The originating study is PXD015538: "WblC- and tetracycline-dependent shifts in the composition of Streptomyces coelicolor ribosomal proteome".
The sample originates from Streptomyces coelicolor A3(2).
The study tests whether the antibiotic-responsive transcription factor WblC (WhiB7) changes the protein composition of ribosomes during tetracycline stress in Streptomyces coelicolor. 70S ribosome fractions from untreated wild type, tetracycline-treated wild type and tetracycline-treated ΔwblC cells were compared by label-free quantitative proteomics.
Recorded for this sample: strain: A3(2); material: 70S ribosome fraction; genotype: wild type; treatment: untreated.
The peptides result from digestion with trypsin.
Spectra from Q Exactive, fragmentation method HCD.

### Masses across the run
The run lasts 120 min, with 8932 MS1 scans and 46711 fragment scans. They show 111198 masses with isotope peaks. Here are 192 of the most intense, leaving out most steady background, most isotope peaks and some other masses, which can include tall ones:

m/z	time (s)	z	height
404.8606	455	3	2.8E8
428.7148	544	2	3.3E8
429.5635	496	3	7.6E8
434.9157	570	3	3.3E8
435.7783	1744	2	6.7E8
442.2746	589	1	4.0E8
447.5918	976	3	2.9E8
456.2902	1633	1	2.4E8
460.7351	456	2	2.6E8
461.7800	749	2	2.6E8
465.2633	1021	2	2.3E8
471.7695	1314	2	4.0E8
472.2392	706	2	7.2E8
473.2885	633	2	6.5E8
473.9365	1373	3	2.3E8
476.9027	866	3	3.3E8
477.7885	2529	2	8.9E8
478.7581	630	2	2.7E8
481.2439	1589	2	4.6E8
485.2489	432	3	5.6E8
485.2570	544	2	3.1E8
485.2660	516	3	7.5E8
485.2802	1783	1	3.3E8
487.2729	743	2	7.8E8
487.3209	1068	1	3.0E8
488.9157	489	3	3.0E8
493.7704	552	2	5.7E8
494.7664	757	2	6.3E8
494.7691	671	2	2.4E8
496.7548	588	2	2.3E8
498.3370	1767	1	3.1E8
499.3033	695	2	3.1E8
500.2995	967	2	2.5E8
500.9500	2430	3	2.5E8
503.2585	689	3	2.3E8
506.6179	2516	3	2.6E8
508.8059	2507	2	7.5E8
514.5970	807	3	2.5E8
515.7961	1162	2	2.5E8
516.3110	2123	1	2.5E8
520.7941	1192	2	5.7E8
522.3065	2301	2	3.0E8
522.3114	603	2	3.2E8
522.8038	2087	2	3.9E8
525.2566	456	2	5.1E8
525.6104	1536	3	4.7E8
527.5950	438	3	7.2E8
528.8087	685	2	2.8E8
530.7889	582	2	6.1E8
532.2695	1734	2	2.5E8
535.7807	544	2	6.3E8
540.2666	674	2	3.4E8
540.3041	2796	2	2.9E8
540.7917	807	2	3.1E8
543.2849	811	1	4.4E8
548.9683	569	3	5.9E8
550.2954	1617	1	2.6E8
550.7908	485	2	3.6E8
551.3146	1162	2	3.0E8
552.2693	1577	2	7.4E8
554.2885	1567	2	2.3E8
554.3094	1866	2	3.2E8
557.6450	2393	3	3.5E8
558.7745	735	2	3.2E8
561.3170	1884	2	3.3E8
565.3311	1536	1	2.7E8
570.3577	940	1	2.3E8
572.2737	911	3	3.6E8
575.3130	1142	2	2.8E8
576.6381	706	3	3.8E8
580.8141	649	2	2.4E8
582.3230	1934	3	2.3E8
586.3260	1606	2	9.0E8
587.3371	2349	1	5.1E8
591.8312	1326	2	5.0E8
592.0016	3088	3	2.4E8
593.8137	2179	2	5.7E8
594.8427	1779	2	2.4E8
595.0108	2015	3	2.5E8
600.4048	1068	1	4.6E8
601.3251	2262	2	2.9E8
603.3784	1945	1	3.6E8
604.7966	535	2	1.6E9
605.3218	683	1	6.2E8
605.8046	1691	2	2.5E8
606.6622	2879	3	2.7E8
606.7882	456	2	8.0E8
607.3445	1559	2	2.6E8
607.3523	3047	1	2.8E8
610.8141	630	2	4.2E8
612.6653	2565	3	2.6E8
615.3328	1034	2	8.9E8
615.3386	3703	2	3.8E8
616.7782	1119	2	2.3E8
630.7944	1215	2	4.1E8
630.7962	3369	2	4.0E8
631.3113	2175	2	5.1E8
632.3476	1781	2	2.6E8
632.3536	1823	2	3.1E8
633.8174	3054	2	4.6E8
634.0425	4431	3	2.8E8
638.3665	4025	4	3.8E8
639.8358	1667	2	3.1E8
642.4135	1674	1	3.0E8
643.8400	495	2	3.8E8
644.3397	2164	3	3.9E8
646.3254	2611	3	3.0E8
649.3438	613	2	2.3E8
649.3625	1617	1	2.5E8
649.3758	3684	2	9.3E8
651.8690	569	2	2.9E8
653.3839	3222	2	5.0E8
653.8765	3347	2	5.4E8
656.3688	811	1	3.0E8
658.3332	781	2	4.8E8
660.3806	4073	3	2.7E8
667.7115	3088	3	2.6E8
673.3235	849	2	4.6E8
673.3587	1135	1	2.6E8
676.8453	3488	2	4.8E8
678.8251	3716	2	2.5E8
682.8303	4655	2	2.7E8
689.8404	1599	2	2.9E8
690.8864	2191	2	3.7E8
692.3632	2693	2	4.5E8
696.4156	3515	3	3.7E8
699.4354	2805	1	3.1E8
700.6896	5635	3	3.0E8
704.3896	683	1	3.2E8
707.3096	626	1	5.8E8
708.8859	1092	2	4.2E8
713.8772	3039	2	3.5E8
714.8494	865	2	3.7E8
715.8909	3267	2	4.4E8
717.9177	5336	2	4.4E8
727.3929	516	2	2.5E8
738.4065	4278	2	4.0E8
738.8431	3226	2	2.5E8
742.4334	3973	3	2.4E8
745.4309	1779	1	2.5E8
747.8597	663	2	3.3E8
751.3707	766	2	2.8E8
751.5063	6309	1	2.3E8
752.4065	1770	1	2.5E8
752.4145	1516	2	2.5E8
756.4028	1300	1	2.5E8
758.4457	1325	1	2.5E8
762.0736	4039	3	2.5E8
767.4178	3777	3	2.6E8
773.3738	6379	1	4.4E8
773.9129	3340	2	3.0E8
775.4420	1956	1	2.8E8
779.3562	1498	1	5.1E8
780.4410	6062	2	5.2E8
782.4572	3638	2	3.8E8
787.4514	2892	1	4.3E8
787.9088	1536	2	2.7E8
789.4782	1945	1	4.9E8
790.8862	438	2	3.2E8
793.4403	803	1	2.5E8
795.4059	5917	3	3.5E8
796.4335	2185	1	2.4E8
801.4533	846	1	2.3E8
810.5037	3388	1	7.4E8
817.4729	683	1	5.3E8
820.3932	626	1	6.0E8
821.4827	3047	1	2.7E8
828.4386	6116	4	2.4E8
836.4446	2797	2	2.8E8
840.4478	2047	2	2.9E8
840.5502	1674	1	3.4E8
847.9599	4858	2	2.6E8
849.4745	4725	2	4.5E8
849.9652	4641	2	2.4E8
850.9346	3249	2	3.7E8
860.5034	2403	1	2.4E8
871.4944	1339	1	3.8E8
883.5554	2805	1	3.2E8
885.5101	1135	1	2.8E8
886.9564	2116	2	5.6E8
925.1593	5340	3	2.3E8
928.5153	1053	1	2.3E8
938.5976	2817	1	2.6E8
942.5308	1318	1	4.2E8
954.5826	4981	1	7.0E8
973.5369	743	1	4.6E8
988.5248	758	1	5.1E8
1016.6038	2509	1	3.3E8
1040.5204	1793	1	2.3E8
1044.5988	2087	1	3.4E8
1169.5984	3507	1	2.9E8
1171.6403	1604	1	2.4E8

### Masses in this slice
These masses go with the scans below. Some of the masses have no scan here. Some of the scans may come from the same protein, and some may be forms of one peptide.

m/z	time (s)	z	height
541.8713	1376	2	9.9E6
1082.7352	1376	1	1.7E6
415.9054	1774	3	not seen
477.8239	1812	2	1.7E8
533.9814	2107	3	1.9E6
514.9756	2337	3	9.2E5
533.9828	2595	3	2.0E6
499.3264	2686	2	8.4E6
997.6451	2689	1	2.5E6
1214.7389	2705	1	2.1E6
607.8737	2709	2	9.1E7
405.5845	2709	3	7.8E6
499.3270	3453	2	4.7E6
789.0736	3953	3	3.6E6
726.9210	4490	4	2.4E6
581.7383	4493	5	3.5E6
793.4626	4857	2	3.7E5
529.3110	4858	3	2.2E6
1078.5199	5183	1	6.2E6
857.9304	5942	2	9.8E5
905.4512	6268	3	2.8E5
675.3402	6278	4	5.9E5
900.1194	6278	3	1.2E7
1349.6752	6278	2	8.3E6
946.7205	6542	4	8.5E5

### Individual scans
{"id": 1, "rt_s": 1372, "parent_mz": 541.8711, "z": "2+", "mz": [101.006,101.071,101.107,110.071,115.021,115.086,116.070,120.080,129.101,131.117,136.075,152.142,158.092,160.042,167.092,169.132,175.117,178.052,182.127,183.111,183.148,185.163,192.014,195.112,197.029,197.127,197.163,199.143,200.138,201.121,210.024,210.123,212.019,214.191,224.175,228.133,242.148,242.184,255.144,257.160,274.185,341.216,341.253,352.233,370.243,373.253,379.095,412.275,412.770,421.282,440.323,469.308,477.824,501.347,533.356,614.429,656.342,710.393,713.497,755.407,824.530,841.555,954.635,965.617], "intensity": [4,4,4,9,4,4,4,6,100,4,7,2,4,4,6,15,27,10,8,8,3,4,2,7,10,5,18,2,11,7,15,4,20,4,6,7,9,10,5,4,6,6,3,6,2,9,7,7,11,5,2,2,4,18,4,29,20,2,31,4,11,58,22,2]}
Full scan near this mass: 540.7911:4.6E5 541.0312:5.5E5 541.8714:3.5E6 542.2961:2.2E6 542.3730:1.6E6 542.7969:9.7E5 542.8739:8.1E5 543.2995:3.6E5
Likeliest peptide: KIQVIKVVR
ID confidence: 99%
Source protein: Large ribosomal subunit protein bL12 (rplL, P41102)
Labelled peaks: 175.12 -> y1; 274.19 -> y2; 373.25 -> y3; 501.35 -> y4; 614.43 -> y5; 713.50 -> y6; 841.56 -> y7; 421.28 -> y7++; 954.64 -> y8; 477.82 -> y8++; 242.18 -> b2; 370.24 -> b3; 469.31 -> b4; 158.09 -> y1-NH3; 257.16 -> y2-NH3; 824.53 -> y7-NH3; 412.77 -> y7-NH3++; 224.18 -> b2-H2O; 352.23 -> b3-H2O; 101.11 -> a1; 214.19 -> a2; 533.36 -> prec-NH3++; 199.14 -> int. VV; 200.14 -> int. QV-CO; 228.13 -> int. QV; 242.15 -> int. IQ; 341.22 -> int. IQV; 341.25 -> int. VIK; 440.32 -> int. VIKV; 101.07 -> Q immonium

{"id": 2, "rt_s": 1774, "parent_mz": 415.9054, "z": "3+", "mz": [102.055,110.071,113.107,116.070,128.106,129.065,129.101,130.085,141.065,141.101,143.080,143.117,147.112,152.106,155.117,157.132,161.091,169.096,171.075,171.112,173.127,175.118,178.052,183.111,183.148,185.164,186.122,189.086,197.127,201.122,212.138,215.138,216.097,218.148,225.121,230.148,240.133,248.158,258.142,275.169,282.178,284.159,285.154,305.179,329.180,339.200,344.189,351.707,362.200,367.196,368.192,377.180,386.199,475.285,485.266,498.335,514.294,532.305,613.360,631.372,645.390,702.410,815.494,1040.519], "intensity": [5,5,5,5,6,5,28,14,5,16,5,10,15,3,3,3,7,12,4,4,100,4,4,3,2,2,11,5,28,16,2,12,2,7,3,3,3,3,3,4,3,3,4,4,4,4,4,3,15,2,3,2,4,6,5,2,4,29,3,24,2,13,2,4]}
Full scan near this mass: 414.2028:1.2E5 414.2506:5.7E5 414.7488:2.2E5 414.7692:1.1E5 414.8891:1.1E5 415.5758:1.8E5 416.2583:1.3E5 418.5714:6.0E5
Likeliest peptide: ELTSLGLK[+57.0215]EAK
ID confidence: 60%
Close rivals: ELTSLGLKE[+57.0215]AK (10%)
Source protein: Large ribosomal subunit protein bL12 (rplL, P41102), if the peptide is right
Labelled peaks under the best match: 147.11 -> y1; 218.15 -> y2; 532.31 -> y4; 645.39 -> y5; 702.41 -> y6; 351.71 -> y6++; 815.49 -> y7; 129.10 -> y1-H2O; 130.09 -> y1-NH3; 201.12 -> y2-NH3; 329.18 -> y3-H2O; 514.29 -> y4-H2O; 258.14 -> y4-NH3++; 225.12 -> b2-H2O; 102.06 -> a1; 215.14 -> a2; 368.19 -> int. K[+57.0215]EA-H2O; 386.20 -> int. K[+57.0215]EA; 485.27 -> int. GLK[+57.0215]E

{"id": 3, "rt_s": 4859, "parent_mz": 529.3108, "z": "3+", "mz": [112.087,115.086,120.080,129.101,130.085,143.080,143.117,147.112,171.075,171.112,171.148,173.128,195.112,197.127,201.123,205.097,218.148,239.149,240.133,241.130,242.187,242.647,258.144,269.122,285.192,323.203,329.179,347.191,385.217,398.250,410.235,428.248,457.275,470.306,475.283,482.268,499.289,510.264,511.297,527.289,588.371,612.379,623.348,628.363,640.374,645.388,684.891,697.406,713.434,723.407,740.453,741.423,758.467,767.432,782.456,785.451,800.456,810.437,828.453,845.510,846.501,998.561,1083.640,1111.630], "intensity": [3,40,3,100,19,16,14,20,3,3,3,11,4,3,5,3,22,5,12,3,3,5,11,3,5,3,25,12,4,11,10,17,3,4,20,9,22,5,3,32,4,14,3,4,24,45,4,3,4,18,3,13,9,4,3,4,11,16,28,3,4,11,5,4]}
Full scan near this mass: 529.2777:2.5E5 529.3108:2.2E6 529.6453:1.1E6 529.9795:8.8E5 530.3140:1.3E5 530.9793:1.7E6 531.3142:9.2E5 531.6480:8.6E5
Likeliest peptide: [+43.0058]-VVRELTSLGLKEAK
ID confidence: 90%
Source protein: Large ribosomal subunit protein bL12 (rplL, P41102)
Labelled peaks: 147.11 -> y1; 218.15 -> y2; 347.19 -> y3; 475.28 -> y4; 588.37 -> y5; 645.39 -> y6; 323.20 -> y6++; 758.47 -> y7; 845.51 -> y8; 143.08 -> b1; 398.25 -> b3; 527.29 -> b4; 640.37 -> b5; 741.42 -> b6; 828.45 -> b7; 998.56 -> b9; 1111.63 -> b10; 684.89 -> b12++; 129.10 -> y1-H2O; 130.09 -> y1-NH3; 201.12 -> y2-NH3; 329.18 -> y3-H2O; 457.28 -> y4-H2O; 628.36 -> y6-NH3; 740.45 -> y7-H2O; 713.43 -> y13-H2O++; 510.26 -> b4-NH3; 623.35 -> b5-NH3; 723.41 -> b6-H2O; 810.44 -> b7-H2O; 115.09 -> a1; 612.38 -> a5; 800.46 -> a7; 1083.64 -> a10; 143.12 -> int. LG-CO; 171.11 -> int. LG; 240.13 -> int. KE-H2O; 242.19 -> int. LK; 258.14 -> int. KE; 385.22 -> int. VRE; 428.25 -> int. GLKE; 112.09 -> R-NH3 immonium

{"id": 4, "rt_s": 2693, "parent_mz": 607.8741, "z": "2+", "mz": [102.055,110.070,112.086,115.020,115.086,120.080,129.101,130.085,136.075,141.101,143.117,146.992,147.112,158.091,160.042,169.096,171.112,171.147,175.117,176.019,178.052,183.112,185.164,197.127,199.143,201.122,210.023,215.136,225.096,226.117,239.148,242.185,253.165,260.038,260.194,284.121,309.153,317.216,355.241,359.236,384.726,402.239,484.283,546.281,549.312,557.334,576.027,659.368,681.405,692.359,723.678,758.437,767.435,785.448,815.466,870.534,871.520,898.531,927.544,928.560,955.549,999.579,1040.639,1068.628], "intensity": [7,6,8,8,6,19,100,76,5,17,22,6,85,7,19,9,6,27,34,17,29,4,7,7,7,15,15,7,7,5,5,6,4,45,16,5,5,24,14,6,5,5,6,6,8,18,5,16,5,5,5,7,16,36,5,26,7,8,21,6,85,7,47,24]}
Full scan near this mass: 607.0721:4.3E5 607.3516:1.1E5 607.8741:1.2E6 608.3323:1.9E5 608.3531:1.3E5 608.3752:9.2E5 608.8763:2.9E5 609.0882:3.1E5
Likeliest peptide: VVRELTSLGLK
ID confidence: 99%
Source protein: Large ribosomal subunit protein bL12 (rplL, P41102)
Labelled peaks: 147.11 -> y1; 260.19 -> y2; 317.22 -> y3; 199.14 -> b2; 355.24 -> b3; 484.28 -> b4; 785.45 -> b7; 898.53 -> b8; 955.55 -> b9; 1068.63 -> b10; 129.10 -> y1-H2O; 130.09 -> y1-NH3; 242.19 -> y2-H2O; 999.58 -> y9-NH3; 767.44 -> b7-H2O; 171.15 -> a2; 870.53 -> a8; 1040.64 -> a10; 102.06 -> E immonium; 112.09 -> R-NH3 immonium

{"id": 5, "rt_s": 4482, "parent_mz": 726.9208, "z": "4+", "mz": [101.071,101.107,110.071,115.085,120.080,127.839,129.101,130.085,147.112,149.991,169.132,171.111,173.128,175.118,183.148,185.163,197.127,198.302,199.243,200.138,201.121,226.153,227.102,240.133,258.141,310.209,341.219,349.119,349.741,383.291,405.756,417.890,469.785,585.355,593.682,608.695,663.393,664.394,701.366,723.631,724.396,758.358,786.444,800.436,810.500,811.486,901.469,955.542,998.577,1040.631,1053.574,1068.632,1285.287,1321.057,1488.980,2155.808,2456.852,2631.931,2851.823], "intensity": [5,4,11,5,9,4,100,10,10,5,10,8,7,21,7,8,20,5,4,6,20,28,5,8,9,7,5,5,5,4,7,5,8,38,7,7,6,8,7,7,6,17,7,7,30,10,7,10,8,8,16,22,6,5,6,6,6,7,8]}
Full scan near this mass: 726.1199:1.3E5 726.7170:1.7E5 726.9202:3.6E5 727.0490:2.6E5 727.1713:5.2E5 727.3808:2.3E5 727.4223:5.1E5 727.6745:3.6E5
Against scan 4, this peptide measures about 1689.92 Da heavier. Shared peaks include that scan's b9, b10 and y1.
Likeliest peptide: VVRELTSLGLKEAKDLVDGAPKPVLEK
ID confidence: 90%
Source protein: Large ribosomal subunit protein bL12 (rplL, P41102)
Labelled peaks: 147.11 -> y1; 585.36 -> y5; 810.50 -> y7; 405.76 -> y7++; 469.79 -> y9++; 1053.57 -> y10; 955.54 -> b9; 1068.63 -> b10; 663.39 -> b12++; 129.10 -> y1-H2O; 130.09 -> y1-NH3; 258.14 -> y2-H2O; 1040.63 -> a10; 310.21 -> int. PVL; 664.39 -> int. PKPVLE; 101.11 -> K immonium

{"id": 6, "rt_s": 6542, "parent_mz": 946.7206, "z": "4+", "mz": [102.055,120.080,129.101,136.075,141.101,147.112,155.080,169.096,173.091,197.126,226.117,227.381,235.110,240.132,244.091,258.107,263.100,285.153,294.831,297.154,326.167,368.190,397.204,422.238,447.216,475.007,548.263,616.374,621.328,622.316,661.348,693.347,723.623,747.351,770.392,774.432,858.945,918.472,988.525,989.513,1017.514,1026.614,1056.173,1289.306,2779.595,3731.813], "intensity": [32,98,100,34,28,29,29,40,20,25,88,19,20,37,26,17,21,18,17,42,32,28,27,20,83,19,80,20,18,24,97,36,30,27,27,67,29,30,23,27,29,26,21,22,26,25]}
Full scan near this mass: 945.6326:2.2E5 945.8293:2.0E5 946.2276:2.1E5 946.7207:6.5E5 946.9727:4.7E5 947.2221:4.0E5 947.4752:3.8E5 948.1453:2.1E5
Likeliest peptide: FDVTAAAAVAVAGPAAPGAPVEAAAEQDEFDVILTGAGDK isolated at M+1
ID confidence: 60%
Source protein: Large ribosomal subunit protein bL12 (rplL, P41102), if the peptide is right
Labelled peaks: 147.11 -> y1; 447.22 -> y5; 548.26 -> y6; 661.35 -> y7; 774.43 -> y8; 988.53 -> y10; 263.10 -> b2; 129.10 -> y1-H2O; 235.11 -> a2; 226.12 -> int. AGP; 240.13 -> int. PAA; 244.09 -> int. AGD; 285.15 -> int. AAAA; 297.15 -> int. AGPA; 326.17 -> int. PVE; 397.20 -> int. APVE; 422.24 -> int. PGAPV; 102.06 -> E immonium; 120.08 -> F immonium

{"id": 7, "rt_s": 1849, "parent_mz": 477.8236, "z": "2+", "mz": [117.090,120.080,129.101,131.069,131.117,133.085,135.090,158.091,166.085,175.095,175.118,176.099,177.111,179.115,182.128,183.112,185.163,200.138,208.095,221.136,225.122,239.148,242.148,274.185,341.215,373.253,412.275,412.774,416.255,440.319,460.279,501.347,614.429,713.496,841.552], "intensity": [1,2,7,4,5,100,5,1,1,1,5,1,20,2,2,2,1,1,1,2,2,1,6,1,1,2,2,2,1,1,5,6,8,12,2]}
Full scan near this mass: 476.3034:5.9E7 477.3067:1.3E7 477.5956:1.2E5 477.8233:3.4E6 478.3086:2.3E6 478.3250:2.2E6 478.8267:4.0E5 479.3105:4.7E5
Against scan 1, the neutral mass is about 128.09 Da lighter. Shared peaks include that scan's y1, y2, y3, y4, y5, y6 and y7. Moved by the same mass: scan 1's b3 to 242.15 (b2 here), b4 to 341.22 (b3 here).
Likeliest peptide: IQVIKVVR
ID confidence: 99%
Source protein: Large ribosomal subunit protein bL12 (rplL, P41102)
Labelled peaks: 175.12 -> y1; 274.19 -> y2; 373.25 -> y3; 501.35 -> y4; 614.43 -> y5; 713.50 -> y6; 841.55 -> y7; 242.15 -> b2; 341.22 -> b3; 158.09 -> y1-NH3; 225.12 -> b2-NH3; 440.32 -> int. VIKV

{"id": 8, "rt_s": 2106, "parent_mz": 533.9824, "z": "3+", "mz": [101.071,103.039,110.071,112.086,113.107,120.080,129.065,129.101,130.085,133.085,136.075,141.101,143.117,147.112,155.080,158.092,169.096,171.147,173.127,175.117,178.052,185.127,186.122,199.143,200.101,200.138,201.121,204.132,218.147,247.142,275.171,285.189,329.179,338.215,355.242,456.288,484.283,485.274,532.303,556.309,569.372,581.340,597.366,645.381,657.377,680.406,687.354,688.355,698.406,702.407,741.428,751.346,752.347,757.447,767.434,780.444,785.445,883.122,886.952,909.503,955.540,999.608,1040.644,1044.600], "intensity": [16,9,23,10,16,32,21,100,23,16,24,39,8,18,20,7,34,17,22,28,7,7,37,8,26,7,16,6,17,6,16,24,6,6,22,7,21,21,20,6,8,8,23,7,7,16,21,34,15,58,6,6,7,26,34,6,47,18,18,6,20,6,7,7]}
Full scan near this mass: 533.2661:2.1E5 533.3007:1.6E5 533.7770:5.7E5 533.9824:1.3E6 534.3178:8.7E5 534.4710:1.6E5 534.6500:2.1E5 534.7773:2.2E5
Against scan 4, the neutral mass is about 385.19 Da heavier. Recurring here: scan 4's b2, b3, b4, b7, b9 and y1. Moved by the same mass: that scan's y2 to 645.38 (y5 here), y3 to 702.41 (y6 here).
Likeliest peptide: VVRELTSLGLK[+57.0215]EAK
ID confidence: 75%
Source protein: Large ribosomal subunit protein bL12 (rplL, P41102), if the peptide is right
Labelled peaks: 147.11 -> y1; 218.15 -> y2; 532.30 -> y4; 645.38 -> y5; 702.41 -> y6; 199.14 -> b2; 355.24 -> b3; 484.28 -> b4; 597.37 -> b5; 698.41 -> b6; 785.45 -> b7; 955.54 -> b9; 129.10 -> y1-H2O; 130.09 -> y1-NH3; 200.14 -> y2-H2O; 201.12 -> y2-NH3; 329.18 -> y3-H2O; 338.22 -> b3-NH3; 680.41 -> b6-H2O; 767.43 -> b7-H2O; 171.15 -> a2; 456.29 -> a4; 569.37 -> a5; 757.45 -> a7; 112.09 -> R-NH3 immonium

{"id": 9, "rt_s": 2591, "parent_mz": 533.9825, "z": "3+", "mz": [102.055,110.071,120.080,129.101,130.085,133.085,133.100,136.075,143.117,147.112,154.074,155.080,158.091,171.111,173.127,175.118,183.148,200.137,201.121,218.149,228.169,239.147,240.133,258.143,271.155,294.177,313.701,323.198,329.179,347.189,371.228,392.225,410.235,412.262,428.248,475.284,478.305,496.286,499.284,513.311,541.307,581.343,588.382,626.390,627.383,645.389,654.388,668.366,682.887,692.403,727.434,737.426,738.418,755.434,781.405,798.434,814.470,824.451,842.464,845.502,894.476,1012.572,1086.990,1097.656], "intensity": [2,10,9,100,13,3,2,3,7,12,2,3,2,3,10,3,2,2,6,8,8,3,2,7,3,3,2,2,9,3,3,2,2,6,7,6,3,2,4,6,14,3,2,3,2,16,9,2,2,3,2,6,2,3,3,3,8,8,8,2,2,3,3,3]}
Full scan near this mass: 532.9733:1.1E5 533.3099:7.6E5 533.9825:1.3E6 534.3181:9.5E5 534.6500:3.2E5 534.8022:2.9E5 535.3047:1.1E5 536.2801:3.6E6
Relative to scan 3, the neutral mass is about 14.02 Da heavier. Recurring here: scan 3's y1, y2, y3, y4, y6, y6++ and y8. Shifted by that mass: scan 3's b3 to 412.26, b4 to 541.31, b5 to 654.39, b6 to 755.43, b7 to 842.46.
Likeliest peptide: [+57.0215]-VVRELTSLGLKEAK
ID confidence: 75%
Source protein: Large ribosomal subunit protein bL12 (rplL, P41102), if the peptide is right
Labelled peaks: 147.11 -> y1; 218.15 -> y2; 347.19 -> y3; 475.28 -> y4; 645.39 -> y6; 323.20 -> y6++; 845.50 -> y8; 412.26 -> b3; 541.31 -> b4; 271.16 -> b4++; 654.39 -> b5; 755.43 -> b6; 842.46 -> b7; 1012.57 -> b9; 627.38 -> b11++; 130.09 -> y1-NH3; 200.14 -> y2-H2O; 201.12 -> y2-NH3; 329.18 -> y3-H2O; 371.23 -> y7-NH3++; 737.43 -> b6-H2O; 738.42 -> b6-NH3; 824.45 -> b7-H2O; 682.89 -> b12-H2O++; 129.10 -> a1; 228.17 -> a2; 513.31 -> a4; 626.39 -> a5; 814.47 -> a7; 143.12 -> int. LG-CO; 171.11 -> int. LG; 240.13 -> int. KE-H2O; 258.14 -> int. KE; 428.25 -> int. GLKE; 102.06 -> E immonium

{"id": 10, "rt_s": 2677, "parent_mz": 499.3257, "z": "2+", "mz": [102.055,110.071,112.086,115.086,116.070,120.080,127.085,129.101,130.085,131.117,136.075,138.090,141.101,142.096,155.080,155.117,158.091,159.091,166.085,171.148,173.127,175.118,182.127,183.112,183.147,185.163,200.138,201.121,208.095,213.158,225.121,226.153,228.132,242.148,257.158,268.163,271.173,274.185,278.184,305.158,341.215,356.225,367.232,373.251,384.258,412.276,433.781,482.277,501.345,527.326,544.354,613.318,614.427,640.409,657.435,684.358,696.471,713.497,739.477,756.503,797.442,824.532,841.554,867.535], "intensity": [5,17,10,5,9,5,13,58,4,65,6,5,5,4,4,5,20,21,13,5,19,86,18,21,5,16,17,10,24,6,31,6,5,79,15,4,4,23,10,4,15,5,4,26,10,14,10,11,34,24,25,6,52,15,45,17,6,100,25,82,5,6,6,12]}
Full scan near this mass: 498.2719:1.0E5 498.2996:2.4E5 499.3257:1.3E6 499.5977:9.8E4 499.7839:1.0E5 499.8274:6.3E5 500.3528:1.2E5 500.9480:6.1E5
Relative to scan 7, the neutral mass is about 43.00 Da heavier. Recurring here: scan 7's b2, b3, y1, y2 and y3. Shifted by that mass: that scan's y4 to 544.35, y5 to 657.44, y6 to 756.50.
Likeliest peptide: IQVIK[+43.0058]VVR
ID confidence: 90%
Source protein: Large ribosomal subunit protein bL12 (rplL, P41102)
Labelled peaks: 175.12 -> y1; 274.19 -> y2; 373.25 -> y3; 544.35 -> y4; 657.44 -> y5; 756.50 -> y6; 242.15 -> b2; 341.22 -> b3; 158.09 -> y1-NH3; 257.16 -> y2-NH3; 356.23 -> y3-NH3; 527.33 -> y4-NH3; 640.41 -> y5-NH3; 739.48 -> y6-NH3; 867.54 -> y7-NH3; 225.12 -> b2-NH3; 185.16 -> int. VI-CO; 200.14 -> int. QV-CO; 213.16 -> int. VI; 228.13 -> int. QV; 271.17 -> int. K[+43.0058]V; 384.26 -> int. VIK[+43.0058]; 112.09 -> R-NH3 immonium

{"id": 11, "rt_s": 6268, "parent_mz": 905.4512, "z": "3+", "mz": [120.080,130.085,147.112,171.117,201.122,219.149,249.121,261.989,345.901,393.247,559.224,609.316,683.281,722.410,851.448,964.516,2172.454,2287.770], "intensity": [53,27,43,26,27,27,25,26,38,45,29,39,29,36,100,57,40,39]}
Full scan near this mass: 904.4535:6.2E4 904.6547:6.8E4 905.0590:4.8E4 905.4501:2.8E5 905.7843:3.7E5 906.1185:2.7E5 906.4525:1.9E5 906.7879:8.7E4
Likeliest peptide: LSQDDLLAQFEEM[+15.9949]TLIELSEFVK
ID confidence: 90%
Source protein: Large ribosomal subunit protein bL12 (rplL, P41102)
Labelled peaks: 147.11 -> y1; 393.25 -> y3; 609.32 -> y5; 722.41 -> y6; 851.45 -> y7; 964.52 -> y8; 201.12 -> b2; 559.22 -> b5; 130.09 -> y1-NH3; 120.08 -> F immonium

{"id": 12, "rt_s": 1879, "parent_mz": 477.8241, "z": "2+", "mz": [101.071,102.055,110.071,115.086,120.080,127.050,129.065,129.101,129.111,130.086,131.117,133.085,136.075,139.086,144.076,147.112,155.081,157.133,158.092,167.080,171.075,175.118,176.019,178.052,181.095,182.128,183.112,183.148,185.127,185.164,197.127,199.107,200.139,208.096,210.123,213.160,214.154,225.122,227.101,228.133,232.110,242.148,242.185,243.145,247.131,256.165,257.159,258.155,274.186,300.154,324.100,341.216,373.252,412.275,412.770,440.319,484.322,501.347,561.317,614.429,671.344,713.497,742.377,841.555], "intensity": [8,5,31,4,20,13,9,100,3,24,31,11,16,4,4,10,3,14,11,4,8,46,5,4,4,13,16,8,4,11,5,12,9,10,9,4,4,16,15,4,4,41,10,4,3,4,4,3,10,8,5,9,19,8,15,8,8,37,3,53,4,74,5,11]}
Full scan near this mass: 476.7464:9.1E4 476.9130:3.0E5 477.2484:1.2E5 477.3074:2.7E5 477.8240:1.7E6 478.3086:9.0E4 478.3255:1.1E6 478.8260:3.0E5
The same precursor as scan 7. Recurring here: that scan's b3, y1, y2, y3, y4, y5, y6 and y7.
Likeliest peptide: IQVIKVVR
ID confidence: 99%
Source protein: Large ribosomal subunit protein bL12 (rplL, P41102)
Labelled peaks: 175.12 -> y1; 274.19 -> y2; 373.25 -> y3; 501.35 -> y4; 614.43 -> y5; 713.50 -> y6; 841.56 -> y7; 242.15 -> b2; 341.22 -> b3; 158.09 -> y1-NH3; 257.16 -> y2-NH3; 484.32 -> y4-NH3; 412.77 -> y7-NH3++; 225.12 -> b2-NH3; 214.15 -> a2; 185.16 -> int. VI-CO; 200.14 -> int. QV-CO; 213.16 -> int. VI; 228.13 -> int. QV; 242.19 -> int. IK; 440.32 -> int. VIKV; 101.07 -> Q immonium; 129.11 -> R immonium

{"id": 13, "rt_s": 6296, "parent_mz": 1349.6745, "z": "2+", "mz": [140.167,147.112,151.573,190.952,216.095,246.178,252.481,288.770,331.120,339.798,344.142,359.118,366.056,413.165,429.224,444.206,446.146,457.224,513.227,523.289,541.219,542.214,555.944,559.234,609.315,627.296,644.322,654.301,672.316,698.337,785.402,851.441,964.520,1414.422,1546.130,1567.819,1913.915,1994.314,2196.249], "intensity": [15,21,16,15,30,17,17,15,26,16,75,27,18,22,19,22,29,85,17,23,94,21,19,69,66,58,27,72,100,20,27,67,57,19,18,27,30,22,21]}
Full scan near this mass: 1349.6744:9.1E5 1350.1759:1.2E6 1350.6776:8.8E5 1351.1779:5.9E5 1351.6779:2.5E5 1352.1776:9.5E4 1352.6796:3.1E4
Compared with scan 11, the neutral mass is about 16.00 Da lighter. The peaks in common include that scan's b5, y1, y5, y7 and y8.
Likeliest peptide: LSQDDLLAQFEEMTLIELSEFVK
ID confidence: 90%
Source protein: Large ribosomal subunit protein bL12 (rplL, P41102)
Labelled peaks: 147.11 -> y1; 246.18 -> y2; 609.32 -> y5; 851.44 -> y7; 964.52 -> y8; 1567.82 -> y13; 1913.92 -> y16; 444.21 -> b4; 559.23 -> b5; 672.32 -> b6; 785.40 -> b7; 541.22 -> b5-H2O; 542.21 -> b5-NH3; 654.30 -> b6-H2O; 644.32 -> a6; 216.10 -> int. SQ; 331.12 -> int. SQD; 344.14 -> int. DDL; 359.12 -> int. QDD; 446.15 -> int. SQDD; 457.22 -> int. DDLL

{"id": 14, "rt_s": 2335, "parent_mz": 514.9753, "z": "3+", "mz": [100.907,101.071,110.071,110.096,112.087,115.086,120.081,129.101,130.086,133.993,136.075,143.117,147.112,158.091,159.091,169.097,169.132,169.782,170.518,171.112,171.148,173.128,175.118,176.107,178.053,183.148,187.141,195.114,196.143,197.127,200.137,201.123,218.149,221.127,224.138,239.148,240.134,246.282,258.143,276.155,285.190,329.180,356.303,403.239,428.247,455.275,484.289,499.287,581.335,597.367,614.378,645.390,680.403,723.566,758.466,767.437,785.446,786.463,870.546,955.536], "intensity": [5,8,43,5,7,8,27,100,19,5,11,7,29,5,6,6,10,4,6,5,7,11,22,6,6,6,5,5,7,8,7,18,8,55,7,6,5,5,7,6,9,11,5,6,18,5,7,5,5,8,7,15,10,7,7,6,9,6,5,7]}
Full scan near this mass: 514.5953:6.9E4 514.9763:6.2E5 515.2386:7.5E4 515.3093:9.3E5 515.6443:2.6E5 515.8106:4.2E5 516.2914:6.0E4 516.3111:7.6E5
Relative to scan 3, this peptide measures about 43.01 Da lighter. Recurring here: that scan's y1, y2, y6 and y7. Shifted by that mass: that scan's b4 to 484.29, b5 to 597.37, b7 to 785.45.
Likeliest peptide: VVRELTSLGLKEAK
ID confidence: 90%
Source protein: Large ribosomal subunit protein bL12 (rplL, P41102)
Labelled peaks: 147.11 -> y1; 218.15 -> y2; 645.39 -> y6; 758.47 -> y7; 484.29 -> b4; 597.37 -> b5; 785.45 -> b7; 129.10 -> y1-H2O; 130.09 -> y1-NH3; 200.14 -> y2-H2O; 201.12 -> y2-NH3; 329.18 -> y3-H2O; 680.40 -> b6-H2O; 767.44 -> b7-H2O; 171.15 -> a2; 240.13 -> int. SLG-H2O; 258.14 -> int. SLG; 428.25 -> int. GLKE; 112.09 -> R-NH3 immonium

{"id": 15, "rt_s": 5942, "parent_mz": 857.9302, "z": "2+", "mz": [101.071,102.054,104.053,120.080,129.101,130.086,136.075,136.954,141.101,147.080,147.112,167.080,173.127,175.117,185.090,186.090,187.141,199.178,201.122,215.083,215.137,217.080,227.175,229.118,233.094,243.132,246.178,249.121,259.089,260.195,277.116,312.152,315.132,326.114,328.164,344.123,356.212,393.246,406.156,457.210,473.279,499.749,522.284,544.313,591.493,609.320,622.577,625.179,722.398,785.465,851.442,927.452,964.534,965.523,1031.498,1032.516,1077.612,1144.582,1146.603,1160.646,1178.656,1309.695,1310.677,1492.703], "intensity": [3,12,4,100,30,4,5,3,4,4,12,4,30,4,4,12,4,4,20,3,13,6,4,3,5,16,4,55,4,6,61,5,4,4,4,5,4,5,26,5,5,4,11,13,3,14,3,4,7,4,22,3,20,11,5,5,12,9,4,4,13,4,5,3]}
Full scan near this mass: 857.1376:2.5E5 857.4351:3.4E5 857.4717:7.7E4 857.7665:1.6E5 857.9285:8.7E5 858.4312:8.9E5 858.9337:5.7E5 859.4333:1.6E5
Relative to scan 13, the neutral mass is about 983.49 Da lighter. The peaks in common include scan 13's y1, y2, y5, y7 and y8.
Likeliest peptide: FEEMTLIELSEFVK
ID confidence: 99%
Source protein: Large ribosomal subunit protein bL12 (rplL, P41102)
Labelled peaks: 147.11 -> y1; 246.18 -> y2; 393.25 -> y3; 522.28 -> y4; 609.32 -> y5; 722.40 -> y6; 851.44 -> y7; 964.53 -> y8; 1077.61 -> y9; 1178.66 -> y10; 1309.70 -> y11; 277.12 -> b2; 406.16 -> b3; 129.10 -> y1-H2O; 130.09 -> y1-NH3; 1160.65 -> y10-H2O; 249.12 -> a2; 173.13 -> int. LS-CO; 187.14 -> int. TL-CO; 199.18 -> int. LI-CO; 201.12 -> int. LS; 215.08 -> int. MT-H2O; 215.14 -> int. TL; 217.08 -> int. SE; 227.18 -> int. LI; 233.09 -> int. MT; 243.13 -> int. IE; 259.09 -> int. EE; 356.21 -> int. LIE; 102.05 -> E immonium; 104.05 -> M immonium; 120.08 -> F immonium

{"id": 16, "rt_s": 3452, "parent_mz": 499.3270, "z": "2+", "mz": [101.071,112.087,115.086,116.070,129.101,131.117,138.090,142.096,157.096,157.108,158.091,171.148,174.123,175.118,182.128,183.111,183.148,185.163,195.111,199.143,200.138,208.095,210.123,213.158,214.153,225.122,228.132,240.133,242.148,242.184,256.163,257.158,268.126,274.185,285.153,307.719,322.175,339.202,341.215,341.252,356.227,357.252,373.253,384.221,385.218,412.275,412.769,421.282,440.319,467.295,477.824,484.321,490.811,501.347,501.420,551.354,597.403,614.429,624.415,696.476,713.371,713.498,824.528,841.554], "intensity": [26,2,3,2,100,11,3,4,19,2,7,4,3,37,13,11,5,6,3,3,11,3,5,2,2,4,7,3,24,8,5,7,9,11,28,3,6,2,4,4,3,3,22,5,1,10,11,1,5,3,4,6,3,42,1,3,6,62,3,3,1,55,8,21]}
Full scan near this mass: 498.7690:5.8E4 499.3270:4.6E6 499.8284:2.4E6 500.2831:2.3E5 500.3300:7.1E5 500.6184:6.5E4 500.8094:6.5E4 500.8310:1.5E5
Same precursor as scan 10, but 13 min later. A modification may sit on another residue here, which would move the fragments between the two sites. The peaks in common include scan 10's y1, y2 and y3.
Likeliest peptide: [+43.0058]-IQVIKVVR
ID confidence: 90%
Source protein: Large ribosomal subunit protein bL12 (rplL, P41102)
Labelled peaks: 175.12 -> y1; 274.19 -> y2; 373.25 -> y3; 501.35 -> y4; 614.43 -> y5; 307.72 -> y5++; 713.50 -> y6; 357.25 -> y6++; 841.55 -> y7; 421.28 -> y7++; 157.10 -> b1; 285.15 -> b2; 384.22 -> b3; 412.28 -> b7++; 157.11 -> y1-H2O; 158.09 -> y1-NH3; 484.32 -> y4-NH3; 597.40 -> y5-NH3; 696.48 -> y6-NH3; 824.53 -> y7-NH3; 412.77 -> y7-NH3++; 268.13 -> b2-NH3; 129.10 -> a1; 257.16 -> a2; 356.23 -> a3; 490.81 -> prec-NH3++; 171.15 -> int. VV-CO; 185.16 -> int. VI-CO; 199.14 -> int. VV; 200.14 -> int. QV-CO; 213.16 -> int. VI; 228.13 -> int. QV; 242.18 -> int. IK; 341.22 -> int. QVI; 341.25 -> int. VIK; 440.32 -> int. VIKV; 101.07 -> Q immonium; 112.09 -> R-NH3 immonium

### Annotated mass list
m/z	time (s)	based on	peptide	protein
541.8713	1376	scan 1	KIQVIKVVR	rplL
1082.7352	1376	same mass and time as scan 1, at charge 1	KIQVIKVVR	rplL
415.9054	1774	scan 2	ELTSLGLK[+57.0215]EAK (uncertain)	rplL, if the peptide is right
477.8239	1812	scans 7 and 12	IQVIKVVR	rplL
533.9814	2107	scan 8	VVRELTSLGLK[+57.0215]EAK (uncertain)	rplL, if the peptide is right
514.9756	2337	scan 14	VVRELTSLGLKEAK	rplL
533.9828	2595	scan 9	[+57.0215]-VVRELTSLGLKEAK (uncertain)	rplL, if the peptide is right
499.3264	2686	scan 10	IQVIK[+43.0058]VVR	rplL
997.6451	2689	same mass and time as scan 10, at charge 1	IQVIK[+43.0058]VVR	rplL
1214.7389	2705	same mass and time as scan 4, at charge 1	VVRELTSLGLK	rplL
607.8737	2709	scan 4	VVRELTSLGLK	rplL
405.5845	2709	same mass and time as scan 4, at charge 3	VVRELTSLGLK	rplL
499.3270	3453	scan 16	[+43.0058]-IQVIKVVR	rplL
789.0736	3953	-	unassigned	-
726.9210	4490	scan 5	VVRELTSLGLKEAKDLVDGAPKPVLEK	rplL
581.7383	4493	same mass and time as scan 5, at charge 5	VVRELTSLGLKEAKDLVDGAPKPVLEK	rplL
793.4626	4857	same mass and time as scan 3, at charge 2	[+43.0058]-VVRELTSLGLKEAK	rplL
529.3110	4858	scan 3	[+43.0058]-VVRELTSLGLKEAK	rplL
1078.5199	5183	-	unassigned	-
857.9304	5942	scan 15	FEEMTLIELSEFVK	rplL
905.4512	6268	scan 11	LSQDDLLAQFEEM[+15.9949]TLIELSEFVK	rplL
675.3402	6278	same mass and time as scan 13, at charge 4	LSQDDLLAQFEEMTLIELSEFVK	rplL
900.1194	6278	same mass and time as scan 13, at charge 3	LSQDDLLAQFEEMTLIELSEFVK	rplL
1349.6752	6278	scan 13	LSQDDLLAQFEEMTLIELSEFVK	rplL
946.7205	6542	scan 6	FDVTAAAAVAVAGPAAPGAPVEAAAEQDEFDVILTGAGDK isolated at M+1 (uncertain)	rplL, if the peptide is right

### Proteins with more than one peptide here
- Scans 1, 3, 4, 5, 7, 10, 11, 12, 13, 14, 15 and 16: 7 peptides of Large ribosomal subunit protein bL12 (rplL, P41102). These scans cover residues 4-26 and 72-104 of its 127 residues. Scans 2, 6, 8 and 9 may belong here too.